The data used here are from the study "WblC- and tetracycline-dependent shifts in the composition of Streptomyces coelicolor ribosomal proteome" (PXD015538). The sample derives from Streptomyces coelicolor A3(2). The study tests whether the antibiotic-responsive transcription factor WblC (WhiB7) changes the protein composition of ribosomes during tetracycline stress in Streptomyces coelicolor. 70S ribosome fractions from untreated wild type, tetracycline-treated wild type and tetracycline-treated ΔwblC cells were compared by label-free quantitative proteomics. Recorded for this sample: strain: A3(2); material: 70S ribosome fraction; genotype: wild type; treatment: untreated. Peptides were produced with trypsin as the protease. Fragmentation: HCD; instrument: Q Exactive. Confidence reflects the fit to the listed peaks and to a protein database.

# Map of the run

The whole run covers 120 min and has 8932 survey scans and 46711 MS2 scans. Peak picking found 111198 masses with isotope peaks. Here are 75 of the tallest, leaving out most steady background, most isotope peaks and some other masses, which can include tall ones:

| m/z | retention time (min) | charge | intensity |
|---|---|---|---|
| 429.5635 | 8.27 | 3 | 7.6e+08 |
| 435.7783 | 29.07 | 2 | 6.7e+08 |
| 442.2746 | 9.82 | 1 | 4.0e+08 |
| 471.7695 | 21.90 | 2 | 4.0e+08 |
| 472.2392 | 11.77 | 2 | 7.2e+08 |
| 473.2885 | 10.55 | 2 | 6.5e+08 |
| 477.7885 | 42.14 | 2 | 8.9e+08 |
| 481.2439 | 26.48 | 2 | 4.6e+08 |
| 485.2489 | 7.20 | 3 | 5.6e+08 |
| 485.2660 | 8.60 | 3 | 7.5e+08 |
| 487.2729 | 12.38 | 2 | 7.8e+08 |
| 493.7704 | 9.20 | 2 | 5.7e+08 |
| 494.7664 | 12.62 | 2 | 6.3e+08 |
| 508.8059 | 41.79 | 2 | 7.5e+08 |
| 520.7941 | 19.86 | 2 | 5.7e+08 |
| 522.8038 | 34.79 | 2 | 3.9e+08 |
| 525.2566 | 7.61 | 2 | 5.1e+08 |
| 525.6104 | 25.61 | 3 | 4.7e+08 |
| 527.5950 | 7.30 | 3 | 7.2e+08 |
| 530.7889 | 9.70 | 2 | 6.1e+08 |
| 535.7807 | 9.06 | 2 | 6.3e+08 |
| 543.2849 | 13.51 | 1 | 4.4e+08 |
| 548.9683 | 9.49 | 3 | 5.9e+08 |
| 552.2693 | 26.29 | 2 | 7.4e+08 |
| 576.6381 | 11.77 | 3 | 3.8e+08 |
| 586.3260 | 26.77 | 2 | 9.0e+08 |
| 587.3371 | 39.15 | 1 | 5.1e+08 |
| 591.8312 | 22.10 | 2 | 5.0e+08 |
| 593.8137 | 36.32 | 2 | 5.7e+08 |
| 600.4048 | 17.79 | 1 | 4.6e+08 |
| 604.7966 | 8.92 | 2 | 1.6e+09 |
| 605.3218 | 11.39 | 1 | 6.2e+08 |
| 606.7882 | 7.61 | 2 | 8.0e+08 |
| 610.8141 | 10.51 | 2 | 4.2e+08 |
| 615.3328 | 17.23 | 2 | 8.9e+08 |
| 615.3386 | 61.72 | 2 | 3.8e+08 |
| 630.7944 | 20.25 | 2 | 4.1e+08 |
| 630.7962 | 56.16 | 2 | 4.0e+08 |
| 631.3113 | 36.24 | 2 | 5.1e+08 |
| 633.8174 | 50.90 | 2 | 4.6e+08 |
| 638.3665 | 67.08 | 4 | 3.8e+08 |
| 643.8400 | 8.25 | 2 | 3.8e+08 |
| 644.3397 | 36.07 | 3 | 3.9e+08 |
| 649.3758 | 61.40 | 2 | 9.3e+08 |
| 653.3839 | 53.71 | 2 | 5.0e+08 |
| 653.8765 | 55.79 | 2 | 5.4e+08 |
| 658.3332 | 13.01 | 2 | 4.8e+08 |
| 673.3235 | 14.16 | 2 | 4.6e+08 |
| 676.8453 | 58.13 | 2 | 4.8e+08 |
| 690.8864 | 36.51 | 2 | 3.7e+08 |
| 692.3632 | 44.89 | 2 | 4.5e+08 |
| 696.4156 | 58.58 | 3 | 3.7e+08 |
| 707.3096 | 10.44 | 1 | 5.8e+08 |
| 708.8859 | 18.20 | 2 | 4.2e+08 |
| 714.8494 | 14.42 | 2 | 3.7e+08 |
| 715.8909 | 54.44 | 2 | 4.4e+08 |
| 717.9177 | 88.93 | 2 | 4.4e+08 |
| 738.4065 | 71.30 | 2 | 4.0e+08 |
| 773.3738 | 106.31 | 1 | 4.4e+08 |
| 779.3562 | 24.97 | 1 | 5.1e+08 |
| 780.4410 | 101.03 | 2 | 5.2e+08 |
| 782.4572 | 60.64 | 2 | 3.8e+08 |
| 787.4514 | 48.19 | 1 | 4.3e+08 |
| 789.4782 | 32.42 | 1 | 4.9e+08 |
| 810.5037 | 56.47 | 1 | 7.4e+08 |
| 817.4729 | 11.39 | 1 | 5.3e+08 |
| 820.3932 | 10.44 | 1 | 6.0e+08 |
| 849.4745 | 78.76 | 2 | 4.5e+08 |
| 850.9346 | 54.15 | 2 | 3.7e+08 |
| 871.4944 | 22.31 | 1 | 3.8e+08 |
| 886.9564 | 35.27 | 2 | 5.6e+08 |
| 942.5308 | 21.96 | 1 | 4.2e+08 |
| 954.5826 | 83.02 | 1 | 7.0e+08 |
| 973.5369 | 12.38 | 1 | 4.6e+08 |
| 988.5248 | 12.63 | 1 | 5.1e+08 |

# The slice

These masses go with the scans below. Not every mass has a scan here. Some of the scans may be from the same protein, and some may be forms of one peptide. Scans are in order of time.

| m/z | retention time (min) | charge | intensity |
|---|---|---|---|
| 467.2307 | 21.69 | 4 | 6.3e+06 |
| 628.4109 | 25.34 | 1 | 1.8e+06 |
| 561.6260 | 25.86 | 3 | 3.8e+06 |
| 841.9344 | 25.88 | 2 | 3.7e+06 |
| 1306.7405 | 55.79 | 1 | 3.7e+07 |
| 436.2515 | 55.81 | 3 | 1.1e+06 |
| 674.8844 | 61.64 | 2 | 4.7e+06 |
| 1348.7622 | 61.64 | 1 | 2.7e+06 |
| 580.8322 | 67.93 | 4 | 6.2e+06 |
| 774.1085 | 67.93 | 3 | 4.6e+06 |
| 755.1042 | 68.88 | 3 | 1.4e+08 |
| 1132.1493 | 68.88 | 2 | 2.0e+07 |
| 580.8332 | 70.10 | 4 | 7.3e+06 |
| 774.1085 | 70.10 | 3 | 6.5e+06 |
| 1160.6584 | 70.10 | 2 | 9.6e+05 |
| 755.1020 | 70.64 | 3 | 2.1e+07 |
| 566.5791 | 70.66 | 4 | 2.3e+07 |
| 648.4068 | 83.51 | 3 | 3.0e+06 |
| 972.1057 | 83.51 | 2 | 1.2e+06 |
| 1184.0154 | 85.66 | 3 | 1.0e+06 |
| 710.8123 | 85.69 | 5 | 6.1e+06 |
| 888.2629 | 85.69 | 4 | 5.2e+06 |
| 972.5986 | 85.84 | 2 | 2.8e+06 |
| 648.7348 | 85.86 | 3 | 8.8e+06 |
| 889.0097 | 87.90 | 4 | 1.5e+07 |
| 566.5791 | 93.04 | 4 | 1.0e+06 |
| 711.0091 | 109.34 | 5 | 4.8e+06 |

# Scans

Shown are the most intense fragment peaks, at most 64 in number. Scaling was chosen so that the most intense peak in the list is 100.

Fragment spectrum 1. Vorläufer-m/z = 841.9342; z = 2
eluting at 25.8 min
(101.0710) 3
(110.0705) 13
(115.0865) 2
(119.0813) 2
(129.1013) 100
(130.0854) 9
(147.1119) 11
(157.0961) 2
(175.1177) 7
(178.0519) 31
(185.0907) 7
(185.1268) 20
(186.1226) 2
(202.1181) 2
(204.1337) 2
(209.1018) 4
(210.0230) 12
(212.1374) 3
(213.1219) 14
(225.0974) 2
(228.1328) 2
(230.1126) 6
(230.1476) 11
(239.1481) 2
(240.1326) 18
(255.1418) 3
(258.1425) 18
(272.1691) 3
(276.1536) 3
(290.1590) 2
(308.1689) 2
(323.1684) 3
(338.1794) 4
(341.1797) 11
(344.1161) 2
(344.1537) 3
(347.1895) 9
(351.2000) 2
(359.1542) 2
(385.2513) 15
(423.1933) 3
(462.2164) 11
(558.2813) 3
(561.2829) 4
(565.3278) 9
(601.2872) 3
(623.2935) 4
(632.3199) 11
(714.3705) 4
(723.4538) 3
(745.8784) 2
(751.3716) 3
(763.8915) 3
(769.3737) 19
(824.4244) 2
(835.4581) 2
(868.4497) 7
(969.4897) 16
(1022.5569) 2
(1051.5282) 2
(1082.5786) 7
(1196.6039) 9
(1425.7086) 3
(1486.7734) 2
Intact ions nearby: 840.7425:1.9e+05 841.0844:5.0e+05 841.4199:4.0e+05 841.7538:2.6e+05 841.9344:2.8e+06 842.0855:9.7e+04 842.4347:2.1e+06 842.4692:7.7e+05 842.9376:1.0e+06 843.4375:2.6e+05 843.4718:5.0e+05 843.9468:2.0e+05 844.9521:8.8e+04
Ranking:
#1 [+57.0215]-VTTQNLTVHAVDAEK	0.90
Identified fragments: imm Q (101.0710) | imm H (110.0705) | a1+ (129.1013) | y1-NH3+ (130.0854) | y1+ (147.1119) | b1+ (157.0961) | internal-TQ-CO (202.1181) | internal-HA (209.1018) | internal-NL (228.1328) | internal-TQ (230.1126) | a2+ (230.1476) | b2-H2O+ (240.1326) | b2+ (258.1425) | y2+ (276.1536) | internal-VHA (308.1689) | internal-TVH (338.1794) | b3-H2O+ (341.1797) | internal-TQN (344.1537) | y3+ (347.1895) | internal-HAVD (423.1933) | y4+ (462.2164) | y5+ (561.2829) | b5+ (601.2872) | y6+ (632.3199) | b6+ (714.3705) | y7-H2O+ (751.3716) | y14++ (763.8915) | y7+ (769.3737) | y8+ (868.4497) | y9+ (969.4897) | y10+ (1082.5786) | y11+ (1196.6039) | y13+ (1425.7086)

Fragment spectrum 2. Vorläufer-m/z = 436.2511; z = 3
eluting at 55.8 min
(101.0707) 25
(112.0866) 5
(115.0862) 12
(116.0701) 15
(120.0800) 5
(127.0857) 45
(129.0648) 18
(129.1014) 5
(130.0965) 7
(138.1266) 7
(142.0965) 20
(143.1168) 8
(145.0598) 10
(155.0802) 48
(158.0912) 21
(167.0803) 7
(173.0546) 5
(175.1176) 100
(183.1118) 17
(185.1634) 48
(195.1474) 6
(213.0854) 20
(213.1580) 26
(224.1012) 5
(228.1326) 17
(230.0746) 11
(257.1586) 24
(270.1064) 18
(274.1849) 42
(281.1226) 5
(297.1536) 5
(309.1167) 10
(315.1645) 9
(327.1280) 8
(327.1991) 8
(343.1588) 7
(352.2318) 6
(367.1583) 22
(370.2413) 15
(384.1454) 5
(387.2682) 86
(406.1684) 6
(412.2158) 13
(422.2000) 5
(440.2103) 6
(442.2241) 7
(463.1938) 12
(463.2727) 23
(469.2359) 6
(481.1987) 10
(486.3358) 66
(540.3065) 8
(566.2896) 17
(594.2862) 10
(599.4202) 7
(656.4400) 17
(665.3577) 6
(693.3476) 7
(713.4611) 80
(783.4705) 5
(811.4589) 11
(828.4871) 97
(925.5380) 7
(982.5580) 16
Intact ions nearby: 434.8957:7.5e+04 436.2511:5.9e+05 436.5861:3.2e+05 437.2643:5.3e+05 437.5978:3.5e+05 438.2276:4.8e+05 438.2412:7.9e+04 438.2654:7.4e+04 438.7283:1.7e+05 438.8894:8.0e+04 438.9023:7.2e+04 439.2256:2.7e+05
Ranking:
#1 GAVPGPN[+0.9840]GGLVLVR	0.99
Identified fragments: a2+ (101.0707) | imm R-NH3 (112.0866) | internal-PG-CO (127.0857) | b2+ (129.0648) | internal-N[+0.9840]G-CO (145.0598) | internal-PG (155.0802) | y1-NH3+ (158.0912) | internal-N[+0.9840]G (173.0546) | y1+ (175.1176) | internal-LV-CO (185.1634) | internal-PN[+0.9840] (213.0854) | internal-LV (213.1580) | b3+ (228.1326) | internal-N[+0.9840]GG (230.0746) | y2-NH3+ (257.1586) | internal-GPN[+0.9840] (270.1064) | y2+ (274.1849) | internal-GPN[+0.9840]G (327.1280) | internal-GGLV (327.1991) | internal-N[+0.9840]GGL (343.1588) | internal-PGPN[+0.9840] (367.1583) | y3-NH3+ (370.2413) | y3+ (387.2682) | internal-PN[+0.9840]GGL (440.2103) | y9++ (463.2727) | internal-PGPN[+0.9840]GG (481.1987) | y4+ (486.3358) | y11++ (540.3065) | a7+ (566.2896) | b7+ (594.2862) | y5+ (599.4202) | y6+ (656.4400) | y7+ (713.4611) | y8-NH3+ (811.4589) | y8+ (828.4871) | y9+ (925.5380) | y10+ (982.5580)

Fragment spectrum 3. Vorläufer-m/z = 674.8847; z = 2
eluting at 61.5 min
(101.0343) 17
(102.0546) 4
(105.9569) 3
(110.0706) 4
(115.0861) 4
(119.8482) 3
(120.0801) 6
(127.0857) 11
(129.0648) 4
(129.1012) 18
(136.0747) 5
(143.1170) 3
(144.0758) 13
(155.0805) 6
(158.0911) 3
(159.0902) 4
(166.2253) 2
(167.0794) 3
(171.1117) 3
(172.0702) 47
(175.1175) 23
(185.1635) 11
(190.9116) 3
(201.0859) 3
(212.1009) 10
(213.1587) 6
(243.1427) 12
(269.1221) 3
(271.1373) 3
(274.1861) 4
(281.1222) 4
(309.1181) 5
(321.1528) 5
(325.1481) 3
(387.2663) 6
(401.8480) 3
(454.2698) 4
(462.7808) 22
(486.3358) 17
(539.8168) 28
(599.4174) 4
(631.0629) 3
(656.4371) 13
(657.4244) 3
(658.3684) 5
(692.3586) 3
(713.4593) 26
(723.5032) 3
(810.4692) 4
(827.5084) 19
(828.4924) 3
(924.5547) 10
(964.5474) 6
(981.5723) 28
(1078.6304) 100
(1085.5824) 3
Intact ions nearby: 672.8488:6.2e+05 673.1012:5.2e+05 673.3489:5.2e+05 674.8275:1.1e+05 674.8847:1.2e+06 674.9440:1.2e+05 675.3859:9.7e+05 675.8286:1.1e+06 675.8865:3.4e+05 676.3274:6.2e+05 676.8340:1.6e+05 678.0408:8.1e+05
Compared with scan 2, this peptide measures about 42.02 Da heavier. Recurring here: scan 2's y1+, y2+, y3+, y4+, y5+, y6+ and y7+.
Ranking:
#1 [+43.0058]-GAVPGPNGGLVLVR	0.85
Identified fragments: b1+ (101.0343) | internal-PG-CO (127.0857) | internal-AV-CO (143.1170) | a2+ (144.0758) | internal-PG (155.0805) | y1-NH3+ (158.0911) | internal-AV (171.1117) | b2+ (172.0702) | y1+ (175.1175) | internal-LV-CO (185.1635) | internal-PN (212.1009) | internal-LV (213.1587) | a3+ (243.1427) | internal-GPN (269.1221) | b3+ (271.1373) | y2+ (274.1861) | y3+ (387.2663) | y9-NH3++ (454.2698) | y9++ (462.7808) | y4+ (486.3358) | y11++ (539.8168) | y5+ (599.4174) | y6+ (656.4371) | y7+ (713.4593) | y8-NH3+ (810.4692) | y8+ (827.5084) | y9+ (924.5547) | y10-NH3+ (964.5474) | y10+ (981.5723) | y11+ (1078.6304)

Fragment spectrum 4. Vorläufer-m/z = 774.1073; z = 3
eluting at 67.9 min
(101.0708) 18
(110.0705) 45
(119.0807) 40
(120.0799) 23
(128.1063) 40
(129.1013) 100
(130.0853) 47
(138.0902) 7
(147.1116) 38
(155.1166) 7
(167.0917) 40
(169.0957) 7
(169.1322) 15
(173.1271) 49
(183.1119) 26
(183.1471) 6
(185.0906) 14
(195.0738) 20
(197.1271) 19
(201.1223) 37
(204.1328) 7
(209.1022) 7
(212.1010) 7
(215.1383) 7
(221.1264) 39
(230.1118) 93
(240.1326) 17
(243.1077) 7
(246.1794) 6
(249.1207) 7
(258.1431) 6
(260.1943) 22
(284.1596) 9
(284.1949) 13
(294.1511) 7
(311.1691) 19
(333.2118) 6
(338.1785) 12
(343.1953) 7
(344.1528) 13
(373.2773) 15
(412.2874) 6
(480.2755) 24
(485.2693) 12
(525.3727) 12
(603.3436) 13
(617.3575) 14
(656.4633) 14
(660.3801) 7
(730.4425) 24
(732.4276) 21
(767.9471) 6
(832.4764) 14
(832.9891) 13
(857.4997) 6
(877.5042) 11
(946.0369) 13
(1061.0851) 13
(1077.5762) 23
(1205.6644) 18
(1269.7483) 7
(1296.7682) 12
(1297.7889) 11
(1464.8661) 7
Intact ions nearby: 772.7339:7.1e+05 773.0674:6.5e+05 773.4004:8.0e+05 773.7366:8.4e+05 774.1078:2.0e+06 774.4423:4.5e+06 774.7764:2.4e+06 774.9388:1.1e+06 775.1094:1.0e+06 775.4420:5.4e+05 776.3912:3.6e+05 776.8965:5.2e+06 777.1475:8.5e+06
Ranking:
#1 VTTQNLTVH[+57.0215]AVDAEKGLLLIK	0.30
#2 VTTQNLTVHAVDAEK[+57.0215]GLLLIK	0.05
Localization is not certain.
Identified fragments (top candidate): imm Q (101.0708) | imm H (110.0705) | y1-H2O+ (129.1013) | y1-NH3+ (130.0853) | y1+ (147.1116) | a2+ (173.1271) | b2-H2O+ (183.1119) | b2+ (201.1223) | y2+ (260.1943) | b3-H2O+ (284.1596) | internal-GLL (284.1949) | internal-TQN (344.1528) | y3+ (373.2773) | internal-KGLL (412.2874) | y6+ (656.4633) | y13++ (732.4276) | y15++ (832.4764) | y17++ (946.0369) | y12+ (1269.7483)

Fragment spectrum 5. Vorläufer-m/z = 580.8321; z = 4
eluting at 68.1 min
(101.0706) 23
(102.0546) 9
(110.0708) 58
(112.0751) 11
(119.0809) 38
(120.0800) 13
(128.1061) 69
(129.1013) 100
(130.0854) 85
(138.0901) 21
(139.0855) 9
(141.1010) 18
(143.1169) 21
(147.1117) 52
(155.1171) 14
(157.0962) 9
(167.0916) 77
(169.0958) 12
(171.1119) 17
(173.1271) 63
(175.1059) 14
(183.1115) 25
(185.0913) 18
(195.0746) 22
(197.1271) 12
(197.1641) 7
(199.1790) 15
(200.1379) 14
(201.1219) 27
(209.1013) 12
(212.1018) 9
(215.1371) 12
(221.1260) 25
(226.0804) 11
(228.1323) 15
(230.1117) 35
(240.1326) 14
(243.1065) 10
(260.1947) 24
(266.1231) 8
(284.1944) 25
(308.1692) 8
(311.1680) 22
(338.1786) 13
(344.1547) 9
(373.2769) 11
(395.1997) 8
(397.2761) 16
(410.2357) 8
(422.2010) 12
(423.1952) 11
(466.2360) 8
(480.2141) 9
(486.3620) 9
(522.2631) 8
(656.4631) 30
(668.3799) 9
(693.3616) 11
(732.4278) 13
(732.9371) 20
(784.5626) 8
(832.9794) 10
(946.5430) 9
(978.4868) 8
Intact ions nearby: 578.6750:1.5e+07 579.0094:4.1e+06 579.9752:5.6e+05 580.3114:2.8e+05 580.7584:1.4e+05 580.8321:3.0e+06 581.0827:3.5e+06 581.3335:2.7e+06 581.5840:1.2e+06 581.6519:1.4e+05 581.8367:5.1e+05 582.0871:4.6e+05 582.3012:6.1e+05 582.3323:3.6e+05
Ranking:
#1 VTTQNLTVH[+57.0215]AVDAEKGLLLIK	0.25
#2 VTTQNLTVHAVDAE[+57.0215]KGLLLIK	0.05
Localization is not certain.
Identified fragments (top candidate): imm Q (101.0706) | imm E (102.0546) | imm H (110.0708) | y1-H2O+ (129.1013) | y1-NH3+ (130.0854) | y1+ (147.1117) | a2+ (173.1271) | b2-H2O+ (183.1115) | b2+ (201.1219) | y2+ (260.1947) | internal-GLL (284.1944) | internal-TQN (344.1547) | y3+ (373.2769) | internal-TVH[+57.0215] (395.1997) | internal-GLLL (397.2761) | internal-TVH[+57.0215]A (466.2360) | internal-H[+57.0215]AVD (480.2141) | y4+ (486.3620) | y6+ (656.4631) | y13++ (732.4278) | y7+ (784.5626)

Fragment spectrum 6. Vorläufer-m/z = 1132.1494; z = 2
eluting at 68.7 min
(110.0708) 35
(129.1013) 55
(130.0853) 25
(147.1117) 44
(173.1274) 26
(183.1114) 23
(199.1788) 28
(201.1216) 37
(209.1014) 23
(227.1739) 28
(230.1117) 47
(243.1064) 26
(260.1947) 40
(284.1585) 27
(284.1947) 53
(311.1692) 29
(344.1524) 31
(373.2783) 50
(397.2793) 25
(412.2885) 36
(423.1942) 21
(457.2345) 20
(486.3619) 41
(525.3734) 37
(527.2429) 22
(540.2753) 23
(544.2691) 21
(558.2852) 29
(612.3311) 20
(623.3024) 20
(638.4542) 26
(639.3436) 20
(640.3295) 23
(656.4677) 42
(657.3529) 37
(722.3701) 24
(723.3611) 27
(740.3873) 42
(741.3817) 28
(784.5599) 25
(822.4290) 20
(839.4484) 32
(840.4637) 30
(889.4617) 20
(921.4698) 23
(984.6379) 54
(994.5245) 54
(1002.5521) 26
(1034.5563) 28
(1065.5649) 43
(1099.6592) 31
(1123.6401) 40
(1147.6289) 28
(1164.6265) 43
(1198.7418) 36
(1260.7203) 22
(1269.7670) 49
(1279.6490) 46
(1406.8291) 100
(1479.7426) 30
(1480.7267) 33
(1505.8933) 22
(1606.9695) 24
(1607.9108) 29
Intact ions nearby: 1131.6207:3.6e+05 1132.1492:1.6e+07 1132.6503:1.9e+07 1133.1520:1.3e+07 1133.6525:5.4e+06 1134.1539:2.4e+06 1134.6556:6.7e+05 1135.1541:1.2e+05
Ranking:
#1 VTTQNLTVHAVDAEKGLLLIK	0.99
Identified fragments: imm H (110.0708) | y1-H2O+ (129.1013) | y1-NH3+ (130.0853) | y1+ (147.1117) | a2+ (173.1274) | b2-H2O+ (183.1114) | internal-LL-CO (199.1788) | b2+ (201.1216) | internal-HA (209.1014) | internal-LL (227.1739) | internal-TQ (230.1117) | internal-QN (243.1064) | y2+ (260.1947) | b3-H2O+ (284.1585) | internal-GLL (284.1947) | internal-TQN (344.1524) | y3+ (373.2783) | internal-GLLL (397.2793) | internal-KGLL (412.2885) | internal-HAVD (423.1942) | internal-TQNL (457.2345) | y4+ (486.3619) | b5-NH3+ (527.2429) | b5+ (544.2691) | b6-H2O+ (639.3436) | b12++ (640.3295) | y6+ (656.4677) | b6+ (657.3529) | b7-H2O+ (740.3873) | y7+ (784.5599) | b8-H2O+ (839.4484) | b17++ (889.4617) | y9+ (984.6379) | b9+ (994.5245) | b19++ (1002.5521) | b10+ (1065.5649) | y10+ (1099.6592) | prec-NH3++ (1123.6401) | b11+ (1164.6265) | y11+ (1198.7418) | y12+ (1269.7670) | b12+ (1279.6490) | y13+ (1406.8291) | b14+ (1479.7426) | y14+ (1505.8933)

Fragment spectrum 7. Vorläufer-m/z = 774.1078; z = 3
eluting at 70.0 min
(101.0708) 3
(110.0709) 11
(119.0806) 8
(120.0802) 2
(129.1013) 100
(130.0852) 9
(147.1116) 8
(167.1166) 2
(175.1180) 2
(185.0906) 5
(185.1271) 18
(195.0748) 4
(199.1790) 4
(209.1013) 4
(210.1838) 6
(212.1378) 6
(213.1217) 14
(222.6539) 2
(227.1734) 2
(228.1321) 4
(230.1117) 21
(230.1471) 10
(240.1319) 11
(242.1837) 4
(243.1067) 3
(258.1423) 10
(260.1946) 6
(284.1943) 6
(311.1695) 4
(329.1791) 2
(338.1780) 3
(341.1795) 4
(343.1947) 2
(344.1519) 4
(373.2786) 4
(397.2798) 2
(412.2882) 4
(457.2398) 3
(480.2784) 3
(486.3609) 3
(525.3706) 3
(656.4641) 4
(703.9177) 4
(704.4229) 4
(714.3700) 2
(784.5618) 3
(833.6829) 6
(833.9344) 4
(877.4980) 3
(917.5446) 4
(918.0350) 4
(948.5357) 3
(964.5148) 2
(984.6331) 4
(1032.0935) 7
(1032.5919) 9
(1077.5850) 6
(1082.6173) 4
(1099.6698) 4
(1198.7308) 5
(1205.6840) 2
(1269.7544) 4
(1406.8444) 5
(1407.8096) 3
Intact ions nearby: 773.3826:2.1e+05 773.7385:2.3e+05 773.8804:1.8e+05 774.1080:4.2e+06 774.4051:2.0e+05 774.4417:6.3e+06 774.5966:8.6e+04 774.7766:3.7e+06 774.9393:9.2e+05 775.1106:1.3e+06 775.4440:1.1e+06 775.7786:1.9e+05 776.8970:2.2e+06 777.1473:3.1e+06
Compared with scan 6, the neutral mass is about 57.02 Da heavier. Shared peaks include scan 6's y4+, y6+, y7+, y9+, y10+, y11+, y12+ and y13+. Shifted by that mass: scan 6's b2+ to 258.1423, b6+ to 714.3700.
Ranking:
#1 [+57.0215]-VTTQNLTVHAVDAEKGLLLIK	0.90
Identified fragments: imm Q (101.0708) | imm H (110.0709) | a1+ (129.1013) | y1-NH3+ (130.0852) | y1+ (147.1116) | internal-LL-CO (199.1790) | internal-HA (209.1013) | internal-LL (227.1734) | internal-NL (228.1321) | internal-TQ (230.1117) | a2+ (230.1471) | b2-H2O+ (240.1319) | y2-H2O+ (242.1837) | internal-QN (243.1067) | b2+ (258.1423) | y2+ (260.1946) | internal-GLL (284.1943) | internal-NLT-H2O (311.1695) | internal-NLT (329.1791) | internal-TVH (338.1780) | b3-H2O+ (341.1795) | internal-TQN (344.1519) | y3+ (373.2786) | internal-GLLL (397.2798) | internal-KGLL (412.2882) | internal-TQNL (457.2398) | y4+ (486.3609) | y6+ (656.4641) | y13++ (703.9177) | y13++ iso1 (704.4229) | b6+ (714.3700) | y7+ (784.5618) | y17++ (917.5446) | y9+ (984.6331) | y19++ (1032.0935) | y19++ iso1 (1032.5919) | y20++ (1082.6173) | y10+ (1099.6698) | y11+ (1198.7308) | y12+ (1269.7544) | y13+ (1406.8444)

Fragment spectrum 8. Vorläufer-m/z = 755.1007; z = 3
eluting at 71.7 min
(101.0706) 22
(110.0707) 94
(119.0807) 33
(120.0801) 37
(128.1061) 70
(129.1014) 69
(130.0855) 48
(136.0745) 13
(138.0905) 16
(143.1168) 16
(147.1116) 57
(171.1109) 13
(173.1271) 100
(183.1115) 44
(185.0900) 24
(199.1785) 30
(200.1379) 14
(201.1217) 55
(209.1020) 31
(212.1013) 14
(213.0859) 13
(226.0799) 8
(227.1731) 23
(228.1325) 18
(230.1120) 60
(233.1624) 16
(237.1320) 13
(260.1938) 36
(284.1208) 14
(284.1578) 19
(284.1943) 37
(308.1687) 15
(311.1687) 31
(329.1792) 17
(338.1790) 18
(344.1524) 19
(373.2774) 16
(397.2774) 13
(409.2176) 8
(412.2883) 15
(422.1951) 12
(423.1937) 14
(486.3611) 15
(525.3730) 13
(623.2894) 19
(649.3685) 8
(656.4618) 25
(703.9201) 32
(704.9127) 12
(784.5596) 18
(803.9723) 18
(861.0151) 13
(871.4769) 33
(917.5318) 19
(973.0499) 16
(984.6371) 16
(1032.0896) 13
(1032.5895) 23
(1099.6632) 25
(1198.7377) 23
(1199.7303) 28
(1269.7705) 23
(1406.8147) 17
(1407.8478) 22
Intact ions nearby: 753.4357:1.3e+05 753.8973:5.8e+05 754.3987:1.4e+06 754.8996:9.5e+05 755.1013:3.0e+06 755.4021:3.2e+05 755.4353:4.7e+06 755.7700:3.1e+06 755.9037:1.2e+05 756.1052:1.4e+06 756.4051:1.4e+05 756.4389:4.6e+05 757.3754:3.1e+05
The same neutral mass as scan 6, in a different charge state, but 3 min later. Recurring here: scan 6's y4+, y6+, y7+, y9+, y10+, y11+, y12+ and y13+.
Ranking:
#1 VTTQNLTVHAVDAEKGLLLIK	0.99
Identified fragments: imm Q (101.0706) | imm H (110.0707) | y1-H2O+ (129.1014) | y1-NH3+ (130.0855) | internal-AV-CO (143.1168) | y1+ (147.1116) | internal-AV (171.1109) | a2+ (173.1271) | b2-H2O+ (183.1115) | internal-LL-CO (199.1785) | internal-NL-CO (200.1379) | b2+ (201.1217) | internal-HA (209.1020) | internal-TQ-H2O (212.1013) | internal-LL (227.1731) | internal-NL (228.1325) | internal-TQ (230.1120) | internal-VH (237.1320) | y2+ (260.1938) | b3-H2O+ (284.1578) | internal-GLL (284.1943) | internal-VHA (308.1687) | internal-NLT-H2O (311.1687) | internal-NLT (329.1792) | internal-TVH (338.1790) | internal-TQN (344.1524) | y3+ (373.2774) | internal-GLLL (397.2774) | internal-TVHA (409.2176) | internal-KGLL (412.2883) | internal-HAVD (423.1937) | y4+ (486.3611) | y6+ (656.4618) | y13++ (703.9201) | y7+ (784.5596) | y15++ (803.9723) | y17++ (917.5318) | y18-NH3++ (973.0499) | y9+ (984.6371) | y19++ (1032.0896) | y19++ iso1 (1032.5895) | y10+ (1099.6632) | y11+ (1198.7377) | y12+ (1269.7705) | y13+ (1406.8147)

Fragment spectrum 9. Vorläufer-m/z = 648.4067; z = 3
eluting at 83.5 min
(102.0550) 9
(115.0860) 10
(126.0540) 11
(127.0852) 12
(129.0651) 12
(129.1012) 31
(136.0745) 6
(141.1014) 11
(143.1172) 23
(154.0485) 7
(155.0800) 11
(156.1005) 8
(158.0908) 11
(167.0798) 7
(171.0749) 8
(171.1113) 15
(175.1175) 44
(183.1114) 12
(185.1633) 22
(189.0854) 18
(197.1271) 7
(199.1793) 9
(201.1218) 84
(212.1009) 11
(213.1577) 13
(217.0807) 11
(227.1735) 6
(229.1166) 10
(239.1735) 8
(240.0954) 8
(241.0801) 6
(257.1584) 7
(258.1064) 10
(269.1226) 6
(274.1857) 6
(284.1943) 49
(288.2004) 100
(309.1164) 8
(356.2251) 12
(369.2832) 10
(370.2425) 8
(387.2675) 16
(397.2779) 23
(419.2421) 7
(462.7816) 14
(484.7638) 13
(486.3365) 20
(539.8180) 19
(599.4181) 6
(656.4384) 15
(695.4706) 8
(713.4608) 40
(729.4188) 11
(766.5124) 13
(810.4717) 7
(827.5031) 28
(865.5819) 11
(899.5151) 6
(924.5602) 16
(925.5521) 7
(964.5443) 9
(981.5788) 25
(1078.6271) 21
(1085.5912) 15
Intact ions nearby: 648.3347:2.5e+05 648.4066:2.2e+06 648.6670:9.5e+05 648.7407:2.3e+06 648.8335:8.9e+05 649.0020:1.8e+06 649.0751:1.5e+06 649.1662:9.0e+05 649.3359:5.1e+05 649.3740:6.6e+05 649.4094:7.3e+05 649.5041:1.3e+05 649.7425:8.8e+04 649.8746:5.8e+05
Relative to scan 3, the neutral mass is about 594.44 Da heavier. The peaks in common include scan 3's y6+, y7+, y8+, y9+, y9++, y10+, y11+ and y11++. Shifted by that mass: that scan's b1+ to 695.4706 (b7+ here), b2+ to 766.5124 (b8+ here), b3+ to 865.5819 (b9+ here).
Ranking:
#1 GLLLIKGAVPGPNGGLVLVR	0.99
Identified fragments: internal-PG-CO (127.0852) | internal-GA (129.0651) | a2+ (143.1172) | internal-PG (155.0800) | y1-NH3+ (158.0908) | b2+ (171.1113) | y1+ (175.1175) | internal-LV-CO (185.1633) | internal-VP (197.1271) | internal-LL-CO (199.1793) | internal-PN (212.1009) | internal-LV (213.1577) | internal-LL (227.1735) | y2-NH3+ (257.1584) | internal-GPN (269.1226) | y2+ (274.1857) | b3+ (284.1943) | internal-KGAV (356.2251) | a4+ (369.2832) | y3-NH3+ (370.2425) | y3+ (387.2675) | b4+ (397.2779) | y9++ (462.7816) | y4+ (486.3365) | y11++ (539.8180) | y5+ (599.4181) | y6+ (656.4384) | b7+ (695.4706) | y7+ (713.4608) | b8+ (766.5124) | y8-NH3+ (810.4717) | y8+ (827.5031) | b9+ (865.5819) | y9+ (924.5602) | y10-NH3+ (964.5443) | y10+ (981.5788) | y11+ (1078.6271)

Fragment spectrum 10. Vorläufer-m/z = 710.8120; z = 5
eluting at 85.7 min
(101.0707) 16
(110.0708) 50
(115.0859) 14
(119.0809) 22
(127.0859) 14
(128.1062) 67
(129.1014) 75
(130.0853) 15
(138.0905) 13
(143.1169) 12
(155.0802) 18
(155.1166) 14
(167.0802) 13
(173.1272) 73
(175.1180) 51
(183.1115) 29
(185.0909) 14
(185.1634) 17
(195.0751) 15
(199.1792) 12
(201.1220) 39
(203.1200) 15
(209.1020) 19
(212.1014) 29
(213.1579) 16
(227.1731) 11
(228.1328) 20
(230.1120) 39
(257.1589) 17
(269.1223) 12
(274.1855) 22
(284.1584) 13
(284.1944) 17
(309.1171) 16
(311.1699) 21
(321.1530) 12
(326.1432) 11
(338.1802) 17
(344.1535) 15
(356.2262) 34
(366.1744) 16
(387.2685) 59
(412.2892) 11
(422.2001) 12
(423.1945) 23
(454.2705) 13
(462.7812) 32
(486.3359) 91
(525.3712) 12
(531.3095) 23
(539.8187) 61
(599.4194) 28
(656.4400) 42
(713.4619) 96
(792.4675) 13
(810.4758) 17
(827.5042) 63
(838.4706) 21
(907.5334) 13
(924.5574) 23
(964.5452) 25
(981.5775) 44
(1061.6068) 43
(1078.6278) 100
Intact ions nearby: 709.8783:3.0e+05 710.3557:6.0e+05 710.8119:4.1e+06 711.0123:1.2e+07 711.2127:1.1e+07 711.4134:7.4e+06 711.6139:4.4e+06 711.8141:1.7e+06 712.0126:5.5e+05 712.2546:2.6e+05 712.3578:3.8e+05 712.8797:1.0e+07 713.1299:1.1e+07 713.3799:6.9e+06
Relative to scan 9, the neutral mass is about 1606.83 Da heavier. Shared peaks include that scan's y6+, y7+, y8+, y9+, y9++, y10+, y11+ and y11++.
Ranking:
#1 VTTQNLTVHAVDAEKGLLLIKGAVPGPNGGLVLVR	0.90
Identified fragments: imm Q (101.0707) | imm H (110.0708) | internal-PG-CO (127.0859) | internal-PG (155.0802) | a2+ (173.1272) | y1+ (175.1180) | b2-H2O+ (183.1115) | internal-LV-CO (185.1634) | internal-LL-CO (199.1792) | b2+ (201.1220) | internal-HA (209.1020) | internal-PN (212.1014) | internal-LV (213.1579) | internal-LL (227.1731) | internal-NL (228.1328) | internal-TQ (230.1120) | y2-NH3+ (257.1589) | internal-GPN (269.1223) | y2+ (274.1855) | b3-H2O+ (284.1584) | internal-GLL (284.1944) | internal-GPNG (326.1432) | internal-TVH (338.1802) | internal-TQN (344.1535) | internal-KGAV (356.2262) | internal-PGPN (366.1744) | y3+ (387.2685) | internal-KGLL (412.2892) | internal-HAVD (423.1945) | y9-NH3++ (454.2705) | y9++ (462.7812) | y4+ (486.3359) | y11-NH3++ (531.3095) | y11++ (539.8187) | y5+ (599.4194) | y6+ (656.4400) | y7+ (713.4619) | y8-NH3+ (810.4758) | y8+ (827.5042) | y9-NH3+ (907.5334) | y9+ (924.5574) | y10-NH3+ (964.5452) | y10+ (981.5775) | y11-NH3+ (1061.6068) | y11+ (1078.6278)

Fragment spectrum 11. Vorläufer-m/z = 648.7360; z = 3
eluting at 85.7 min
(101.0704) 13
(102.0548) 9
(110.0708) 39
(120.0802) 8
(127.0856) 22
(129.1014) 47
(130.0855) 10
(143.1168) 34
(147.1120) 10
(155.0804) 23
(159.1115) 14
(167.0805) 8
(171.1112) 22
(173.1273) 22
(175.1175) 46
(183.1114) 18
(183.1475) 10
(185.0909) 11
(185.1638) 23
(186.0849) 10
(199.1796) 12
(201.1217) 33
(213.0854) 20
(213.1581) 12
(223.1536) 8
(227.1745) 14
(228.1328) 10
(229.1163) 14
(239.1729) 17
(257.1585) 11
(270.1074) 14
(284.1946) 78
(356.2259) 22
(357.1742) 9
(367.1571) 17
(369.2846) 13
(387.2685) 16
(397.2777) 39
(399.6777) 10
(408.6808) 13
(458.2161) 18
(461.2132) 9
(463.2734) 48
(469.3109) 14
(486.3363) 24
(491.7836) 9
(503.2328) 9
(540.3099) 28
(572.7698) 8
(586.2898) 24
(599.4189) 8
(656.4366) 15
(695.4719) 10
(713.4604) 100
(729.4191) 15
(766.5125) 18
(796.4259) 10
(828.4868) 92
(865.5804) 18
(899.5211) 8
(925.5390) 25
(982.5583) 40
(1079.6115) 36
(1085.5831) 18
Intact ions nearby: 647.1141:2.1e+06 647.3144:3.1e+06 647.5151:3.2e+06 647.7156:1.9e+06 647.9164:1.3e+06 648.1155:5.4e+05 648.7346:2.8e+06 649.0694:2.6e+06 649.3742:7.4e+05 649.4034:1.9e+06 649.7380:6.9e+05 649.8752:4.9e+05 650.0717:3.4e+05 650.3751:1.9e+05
Against scan 9, this peptide measures about 0.99 Da heavier. Recurring here: that scan's b8+, b9+, y1+, y3+, y4+, y5+, y6+ and y7+. Moved by the same mass, divided by the ion's charge: scan 9's y8+ to 828.4868, y9+ to 925.5390, y9++ to 463.2734, y10+ to 982.5583, y11+ to 1079.6115.
Ranking:
#1 GLLLIKGAVPGPN[+0.9840]GGLVLVR	0.99
Identified fragments: internal-PG-CO (127.0856) | a2+ (143.1168) | internal-PG (155.0804) | b2+ (171.1112) | y1+ (175.1175) | internal-PN[+0.9840]-CO (185.0909) | internal-LV-CO (185.1638) | internal-LL-CO (199.1796) | internal-PN[+0.9840] (213.0854) | internal-LV (213.1581) | internal-LL (227.1745) | internal-GAV (228.1328) | y2-NH3+ (257.1585) | internal-GPN[+0.9840] (270.1074) | b3+ (284.1946) | internal-KGAV (356.2259) | internal-PGPN[+0.9840] (367.1571) | a4+ (369.2846) | y3+ (387.2685) | b4+ (397.2777) | y9++ (463.2734) | y4-NH3+ (469.3109) | y4+ (486.3363) | y10++ (491.7836) | y11++ (540.3099) | y5+ (599.4189) | y6+ (656.4366) | b7+ (695.4719) | y7+ (713.4604) | b8+ (766.5125) | y8+ (828.4868) | b9+ (865.5804) | y9+ (925.5390) | y10+ (982.5583) | y11+ (1079.6115)

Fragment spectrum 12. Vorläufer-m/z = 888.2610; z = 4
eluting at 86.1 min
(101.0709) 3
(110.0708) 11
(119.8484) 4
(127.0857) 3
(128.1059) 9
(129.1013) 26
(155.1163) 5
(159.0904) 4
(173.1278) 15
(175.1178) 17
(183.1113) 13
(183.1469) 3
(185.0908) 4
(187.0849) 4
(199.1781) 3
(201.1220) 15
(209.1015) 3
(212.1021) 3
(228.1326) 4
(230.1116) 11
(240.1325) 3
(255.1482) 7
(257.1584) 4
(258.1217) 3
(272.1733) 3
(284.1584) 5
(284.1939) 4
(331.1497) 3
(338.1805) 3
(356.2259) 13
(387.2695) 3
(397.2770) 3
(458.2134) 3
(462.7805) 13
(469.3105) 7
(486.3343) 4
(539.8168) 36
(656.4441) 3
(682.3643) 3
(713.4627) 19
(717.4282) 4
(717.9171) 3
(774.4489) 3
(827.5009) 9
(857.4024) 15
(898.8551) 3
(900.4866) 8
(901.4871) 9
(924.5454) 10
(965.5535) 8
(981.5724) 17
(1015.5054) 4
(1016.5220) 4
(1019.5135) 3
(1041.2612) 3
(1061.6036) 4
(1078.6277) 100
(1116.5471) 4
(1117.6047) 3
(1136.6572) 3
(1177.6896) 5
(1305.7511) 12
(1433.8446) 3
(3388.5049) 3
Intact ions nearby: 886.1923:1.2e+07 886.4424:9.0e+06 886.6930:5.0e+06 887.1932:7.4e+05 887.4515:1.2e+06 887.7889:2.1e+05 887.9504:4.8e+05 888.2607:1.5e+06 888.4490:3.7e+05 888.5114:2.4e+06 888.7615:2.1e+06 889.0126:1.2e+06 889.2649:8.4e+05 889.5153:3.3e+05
Same neutral mass as scan 10, in a different charge state and at about the same time. Recurring here: that scan's y6+, y7+, y8+, y9+, y9++, y10+, y11+ and y11++.
Ranking:
#1 VTTQNLTVHAVDAEKGLLLIKGAVPGPNGGLVLVR	0.90
Identified fragments: imm Q (101.0709) | imm H (110.0708) | a2+ (173.1278) | y1+ (175.1178) | b2-H2O+ (183.1113) | b2+ (201.1220) | internal-HA (209.1015) | internal-PN (212.1021) | internal-NL (228.1326) | internal-TQ (230.1116) | y2-NH3+ (257.1584) | b3-H2O+ (284.1584) | internal-GLL (284.1939) | internal-TVH (338.1805) | internal-KGAV (356.2259) | y3+ (387.2695) | internal-GLLL (397.2770) | y9++ (462.7805) | y4-NH3+ (469.3105) | y4+ (486.3343) | y11++ (539.8168) | y6+ (656.4441) | y7+ (713.4627) | y15++ (717.4282) | y8+ (827.5009) | y9+ (924.5454) | y10+ (981.5724) | y11-NH3+ (1061.6036) | y11+ (1078.6277) | y12+ (1177.6896) | y14+ (1305.7511) | y15+ (1433.8446)

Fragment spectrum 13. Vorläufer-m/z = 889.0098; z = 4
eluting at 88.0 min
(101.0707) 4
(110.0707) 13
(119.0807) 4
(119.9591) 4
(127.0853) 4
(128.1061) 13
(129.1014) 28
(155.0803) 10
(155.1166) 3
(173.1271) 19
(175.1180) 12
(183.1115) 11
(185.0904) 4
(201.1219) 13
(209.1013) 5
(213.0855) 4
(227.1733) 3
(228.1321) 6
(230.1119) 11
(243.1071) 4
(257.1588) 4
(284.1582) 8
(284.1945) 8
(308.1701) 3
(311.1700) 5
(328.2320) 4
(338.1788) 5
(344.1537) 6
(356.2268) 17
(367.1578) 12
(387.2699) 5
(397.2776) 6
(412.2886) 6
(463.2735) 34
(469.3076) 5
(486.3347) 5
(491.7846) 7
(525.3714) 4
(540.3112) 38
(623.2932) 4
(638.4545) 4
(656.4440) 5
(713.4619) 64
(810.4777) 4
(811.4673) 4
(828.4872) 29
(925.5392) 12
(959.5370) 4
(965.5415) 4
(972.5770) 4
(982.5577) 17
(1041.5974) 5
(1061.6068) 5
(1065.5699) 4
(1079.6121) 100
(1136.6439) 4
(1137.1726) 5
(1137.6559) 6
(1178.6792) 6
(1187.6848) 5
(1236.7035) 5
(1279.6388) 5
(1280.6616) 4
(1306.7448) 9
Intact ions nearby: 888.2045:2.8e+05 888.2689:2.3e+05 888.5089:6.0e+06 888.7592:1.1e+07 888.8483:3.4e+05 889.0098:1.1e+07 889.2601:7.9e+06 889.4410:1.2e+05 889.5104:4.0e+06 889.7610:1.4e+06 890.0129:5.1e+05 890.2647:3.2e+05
Ranking:
#1 VTTQNLTVHAVDAEKGLLLIKGAVPGPN[+0.9840]GGLVLVR selected as M+2	0.90
Identified fragments: imm Q (101.0707) | imm H (110.0707) | internal-PG-CO (127.0853) | internal-PG (155.0803) | a2+ (173.1271) | y1+ (175.1180) | b2-H2O+ (183.1115) | internal-PN[+0.9840]-CO (185.0904) | b2+ (201.1219) | internal-HA (209.1013) | internal-PN[+0.9840] (213.0855) | internal-LL (227.1733) | internal-NL (228.1321) | internal-TQ (230.1119) | internal-QN (243.1071) | y2-NH3+ (257.1588) | b3-H2O+ (284.1582) | internal-GLL (284.1945) | internal-VHA (308.1701) | internal-TVH (338.1788) | internal-TQN (344.1537) | internal-KGAV (356.2268) | internal-PGPN[+0.9840] (367.1578) | y3+ (387.2699) | internal-GLLL (397.2776) | internal-KGLL (412.2886) | y9++ (463.2735) | y4-NH3+ (469.3076) | y4+ (486.3347) | y10++ (491.7846) | y11++ (540.3112) | y6+ (656.4440) | y7+ (713.4619) | y8-NH3+ (811.4673) | y8+ (828.4872) | y9+ (925.5392) | y10-NH3+ (965.5415) | y10+ (982.5577) | b10+ (1065.5699) | y11+ (1079.6121) | y12+ (1178.6792) | b24++ (1236.7035) | y14+ (1306.7448)

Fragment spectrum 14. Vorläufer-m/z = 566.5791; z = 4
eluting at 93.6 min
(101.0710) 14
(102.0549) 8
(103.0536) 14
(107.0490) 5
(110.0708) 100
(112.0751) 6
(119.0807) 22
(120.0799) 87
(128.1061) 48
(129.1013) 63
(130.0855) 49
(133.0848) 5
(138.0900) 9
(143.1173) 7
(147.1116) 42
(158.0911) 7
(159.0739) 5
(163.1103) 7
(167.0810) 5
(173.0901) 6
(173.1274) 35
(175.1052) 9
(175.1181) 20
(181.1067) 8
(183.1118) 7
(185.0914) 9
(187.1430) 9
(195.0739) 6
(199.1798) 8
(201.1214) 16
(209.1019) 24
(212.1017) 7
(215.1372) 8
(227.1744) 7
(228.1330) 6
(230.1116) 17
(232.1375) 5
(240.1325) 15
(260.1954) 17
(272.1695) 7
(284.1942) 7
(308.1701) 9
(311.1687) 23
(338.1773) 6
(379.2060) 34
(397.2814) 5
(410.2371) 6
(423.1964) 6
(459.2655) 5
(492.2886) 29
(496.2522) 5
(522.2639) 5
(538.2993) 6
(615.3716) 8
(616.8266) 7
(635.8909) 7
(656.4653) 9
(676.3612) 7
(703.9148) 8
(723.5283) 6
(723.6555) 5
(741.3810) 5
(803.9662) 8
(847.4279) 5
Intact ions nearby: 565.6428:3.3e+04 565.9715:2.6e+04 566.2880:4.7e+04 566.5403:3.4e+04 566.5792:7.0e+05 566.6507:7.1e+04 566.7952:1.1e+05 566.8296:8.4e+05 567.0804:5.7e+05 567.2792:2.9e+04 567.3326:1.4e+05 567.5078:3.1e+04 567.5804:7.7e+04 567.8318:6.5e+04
Same neutral mass as scan 6, in a different charge state, but 25 min later. The peaks in common include scan 6's b2+, y1+, y2+ and y6+.
Ranking:
#1 VTTQNLTVHAVDAEKGLLLIK	0.90
Identified fragments: imm Q (101.0710) | imm E (102.0549) | imm H (110.0708) | y1-H2O+ (129.1013) | y1-NH3+ (130.0855) | y1+ (147.1116) | a2+ (173.1274) | b2-H2O+ (183.1118) | y3++ (187.1430) | b2+ (201.1214) | y2+ (260.1954) | internal-GLL (284.1942) | internal-VHA (308.1701) | internal-TVH (338.1773) | internal-HAVD (423.1964) | y6+ (656.4653) | y13++ (703.9148) | b7-NH3+ (741.3810) | y15++ (803.9662)

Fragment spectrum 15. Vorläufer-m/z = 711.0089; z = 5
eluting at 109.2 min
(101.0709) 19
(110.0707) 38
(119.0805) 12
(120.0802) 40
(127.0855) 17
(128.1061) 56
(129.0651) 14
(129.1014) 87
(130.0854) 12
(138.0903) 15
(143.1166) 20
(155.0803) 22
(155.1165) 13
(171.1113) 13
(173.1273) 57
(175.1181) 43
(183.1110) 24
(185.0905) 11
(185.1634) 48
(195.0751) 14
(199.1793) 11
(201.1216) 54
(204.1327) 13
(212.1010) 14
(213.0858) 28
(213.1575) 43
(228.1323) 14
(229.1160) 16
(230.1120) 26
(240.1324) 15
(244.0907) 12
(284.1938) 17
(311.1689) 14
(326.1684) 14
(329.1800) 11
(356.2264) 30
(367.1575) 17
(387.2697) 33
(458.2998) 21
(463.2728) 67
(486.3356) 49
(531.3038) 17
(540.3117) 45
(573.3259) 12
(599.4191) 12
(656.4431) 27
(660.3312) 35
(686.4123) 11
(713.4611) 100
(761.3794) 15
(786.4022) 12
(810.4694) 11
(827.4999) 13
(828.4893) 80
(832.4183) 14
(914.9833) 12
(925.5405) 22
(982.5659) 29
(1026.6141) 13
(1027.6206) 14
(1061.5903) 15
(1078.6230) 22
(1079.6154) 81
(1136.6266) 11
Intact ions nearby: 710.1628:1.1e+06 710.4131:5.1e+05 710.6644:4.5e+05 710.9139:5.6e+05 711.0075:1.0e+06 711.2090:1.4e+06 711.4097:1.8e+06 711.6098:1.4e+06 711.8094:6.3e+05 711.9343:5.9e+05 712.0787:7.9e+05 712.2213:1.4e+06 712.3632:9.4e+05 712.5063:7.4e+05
Relative to scan 10, the neutral mass is about 0.98 Da heavier. Shared peaks include scan 10's b2+, y1+, y3+, y4+, y5+, y6+ and y7+. Shifted by that mass, divided by the ion's charge: scan 10's y8+ to 828.4893, y9+ to 925.5405, y9++ to 463.2728, y10+ to 982.5659, y11+ to 1079.6154.
Ranking:
#1 VTTQNLTVHAVDAEKGLLLIKGAVPGPN[+0.9840]GGLVLVR	0.90
Identified fragments: imm Q (101.0709) | imm H (110.0707) | internal-PG-CO (127.0855) | internal-GA (129.0651) | internal-AV-CO (143.1166) | internal-PG (155.0803) | internal-AV (171.1113) | a2+ (173.1273) | y1+ (175.1181) | b2-H2O+ (183.1110) | internal-PN[+0.9840]-CO (185.0905) | internal-LV-CO (185.1634) | b2+ (201.1216) | internal-TQ-H2O (212.1010) | internal-PN[+0.9840] (213.0858) | internal-LV (213.1575) | internal-NL (228.1323) | internal-TQ (230.1120) | internal-GLL (284.1938) | internal-NLT-H2O (311.1689) | internal-NLT (329.1800) | internal-KGAV (356.2264) | internal-PGPN[+0.9840] (367.1575) | y3+ (387.2697) | y9++ (463.2728) | y4+ (486.3356) | y11++ (540.3117) | y5+ (599.4191) | y6+ (656.4431) | y7+ (713.4611) | y8+ (828.4893) | y9+ (925.5405) | y10+ (982.5659) | y11+ (1079.6154)

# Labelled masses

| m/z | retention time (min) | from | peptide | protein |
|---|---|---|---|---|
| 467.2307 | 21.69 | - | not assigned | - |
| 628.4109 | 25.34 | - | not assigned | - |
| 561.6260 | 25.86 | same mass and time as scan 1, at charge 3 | [+57.0215]-VTTQNLTVHAVDAEK | rplC |
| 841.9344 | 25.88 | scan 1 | [+57.0215]-VTTQNLTVHAVDAEK | rplC |
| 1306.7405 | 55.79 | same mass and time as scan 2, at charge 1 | GAVPGPN[+0.9840]GGLVLVR | rplC |
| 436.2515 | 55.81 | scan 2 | GAVPGPN[+0.9840]GGLVLVR | rplC |
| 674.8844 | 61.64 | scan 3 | [+43.0058]-GAVPGPNGGLVLVR | rplC |
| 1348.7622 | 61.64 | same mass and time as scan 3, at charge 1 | [+43.0058]-GAVPGPNGGLVLVR | rplC |
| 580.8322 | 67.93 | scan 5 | VTTQNLTVH[+57.0215]AVDAEKGLLLIK (only a guess) | rplC, if the peptide is right |
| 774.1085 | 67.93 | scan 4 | VTTQNLTVH[+57.0215]AVDAEKGLLLIK (only a guess) | rplC, if the peptide is right |
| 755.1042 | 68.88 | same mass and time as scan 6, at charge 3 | VTTQNLTVHAVDAEKGLLLIK | rplC |
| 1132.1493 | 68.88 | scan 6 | VTTQNLTVHAVDAEKGLLLIK | rplC |
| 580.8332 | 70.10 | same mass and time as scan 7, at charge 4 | [+57.0215]-VTTQNLTVHAVDAEKGLLLIK | rplC |
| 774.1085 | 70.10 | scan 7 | [+57.0215]-VTTQNLTVHAVDAEKGLLLIK | rplC |
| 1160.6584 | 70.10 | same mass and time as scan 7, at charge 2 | [+57.0215]-VTTQNLTVHAVDAEKGLLLIK | rplC |
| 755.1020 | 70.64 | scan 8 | VTTQNLTVHAVDAEKGLLLIK | rplC |
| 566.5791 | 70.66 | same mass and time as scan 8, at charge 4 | VTTQNLTVHAVDAEKGLLLIK | rplC |
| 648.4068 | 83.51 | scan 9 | GLLLIKGAVPGPNGGLVLVR | rplC |
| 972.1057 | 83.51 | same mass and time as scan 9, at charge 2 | GLLLIKGAVPGPNGGLVLVR | rplC |
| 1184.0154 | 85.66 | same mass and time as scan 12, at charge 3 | VTTQNLTVHAVDAEKGLLLIKGAVPGPNGGLVLVR | rplC |
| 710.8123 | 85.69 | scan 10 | VTTQNLTVHAVDAEKGLLLIKGAVPGPNGGLVLVR | rplC |
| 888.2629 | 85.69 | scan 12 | VTTQNLTVHAVDAEKGLLLIKGAVPGPNGGLVLVR | rplC |
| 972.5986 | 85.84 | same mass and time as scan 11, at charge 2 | GLLLIKGAVPGPN[+0.9840]GGLVLVR | rplC |
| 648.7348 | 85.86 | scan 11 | GLLLIKGAVPGPN[+0.9840]GGLVLVR | rplC |
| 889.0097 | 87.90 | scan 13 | VTTQNLTVHAVDAEKGLLLIKGAVPGPN[+0.9840]GGLVLVR selected as M+2 | rplC |
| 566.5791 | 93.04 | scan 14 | VTTQNLTVHAVDAEKGLLLIK | rplC |
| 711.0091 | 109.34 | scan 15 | VTTQNLTVHAVDAEKGLLLIKGAVPGPN[+0.9840]GGLVLVR | rplC |

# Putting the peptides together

- Scans 1, 2, 3, 6, 7, 8, 9, 10, 11, 12, 13, 14 and 15: 5 peptides of Large ribosomal subunit protein uL3 (rplC, Q9L0E0). These scans cover residues 174-208 of its 214 residues. Scans 4 and 5 may belong here too.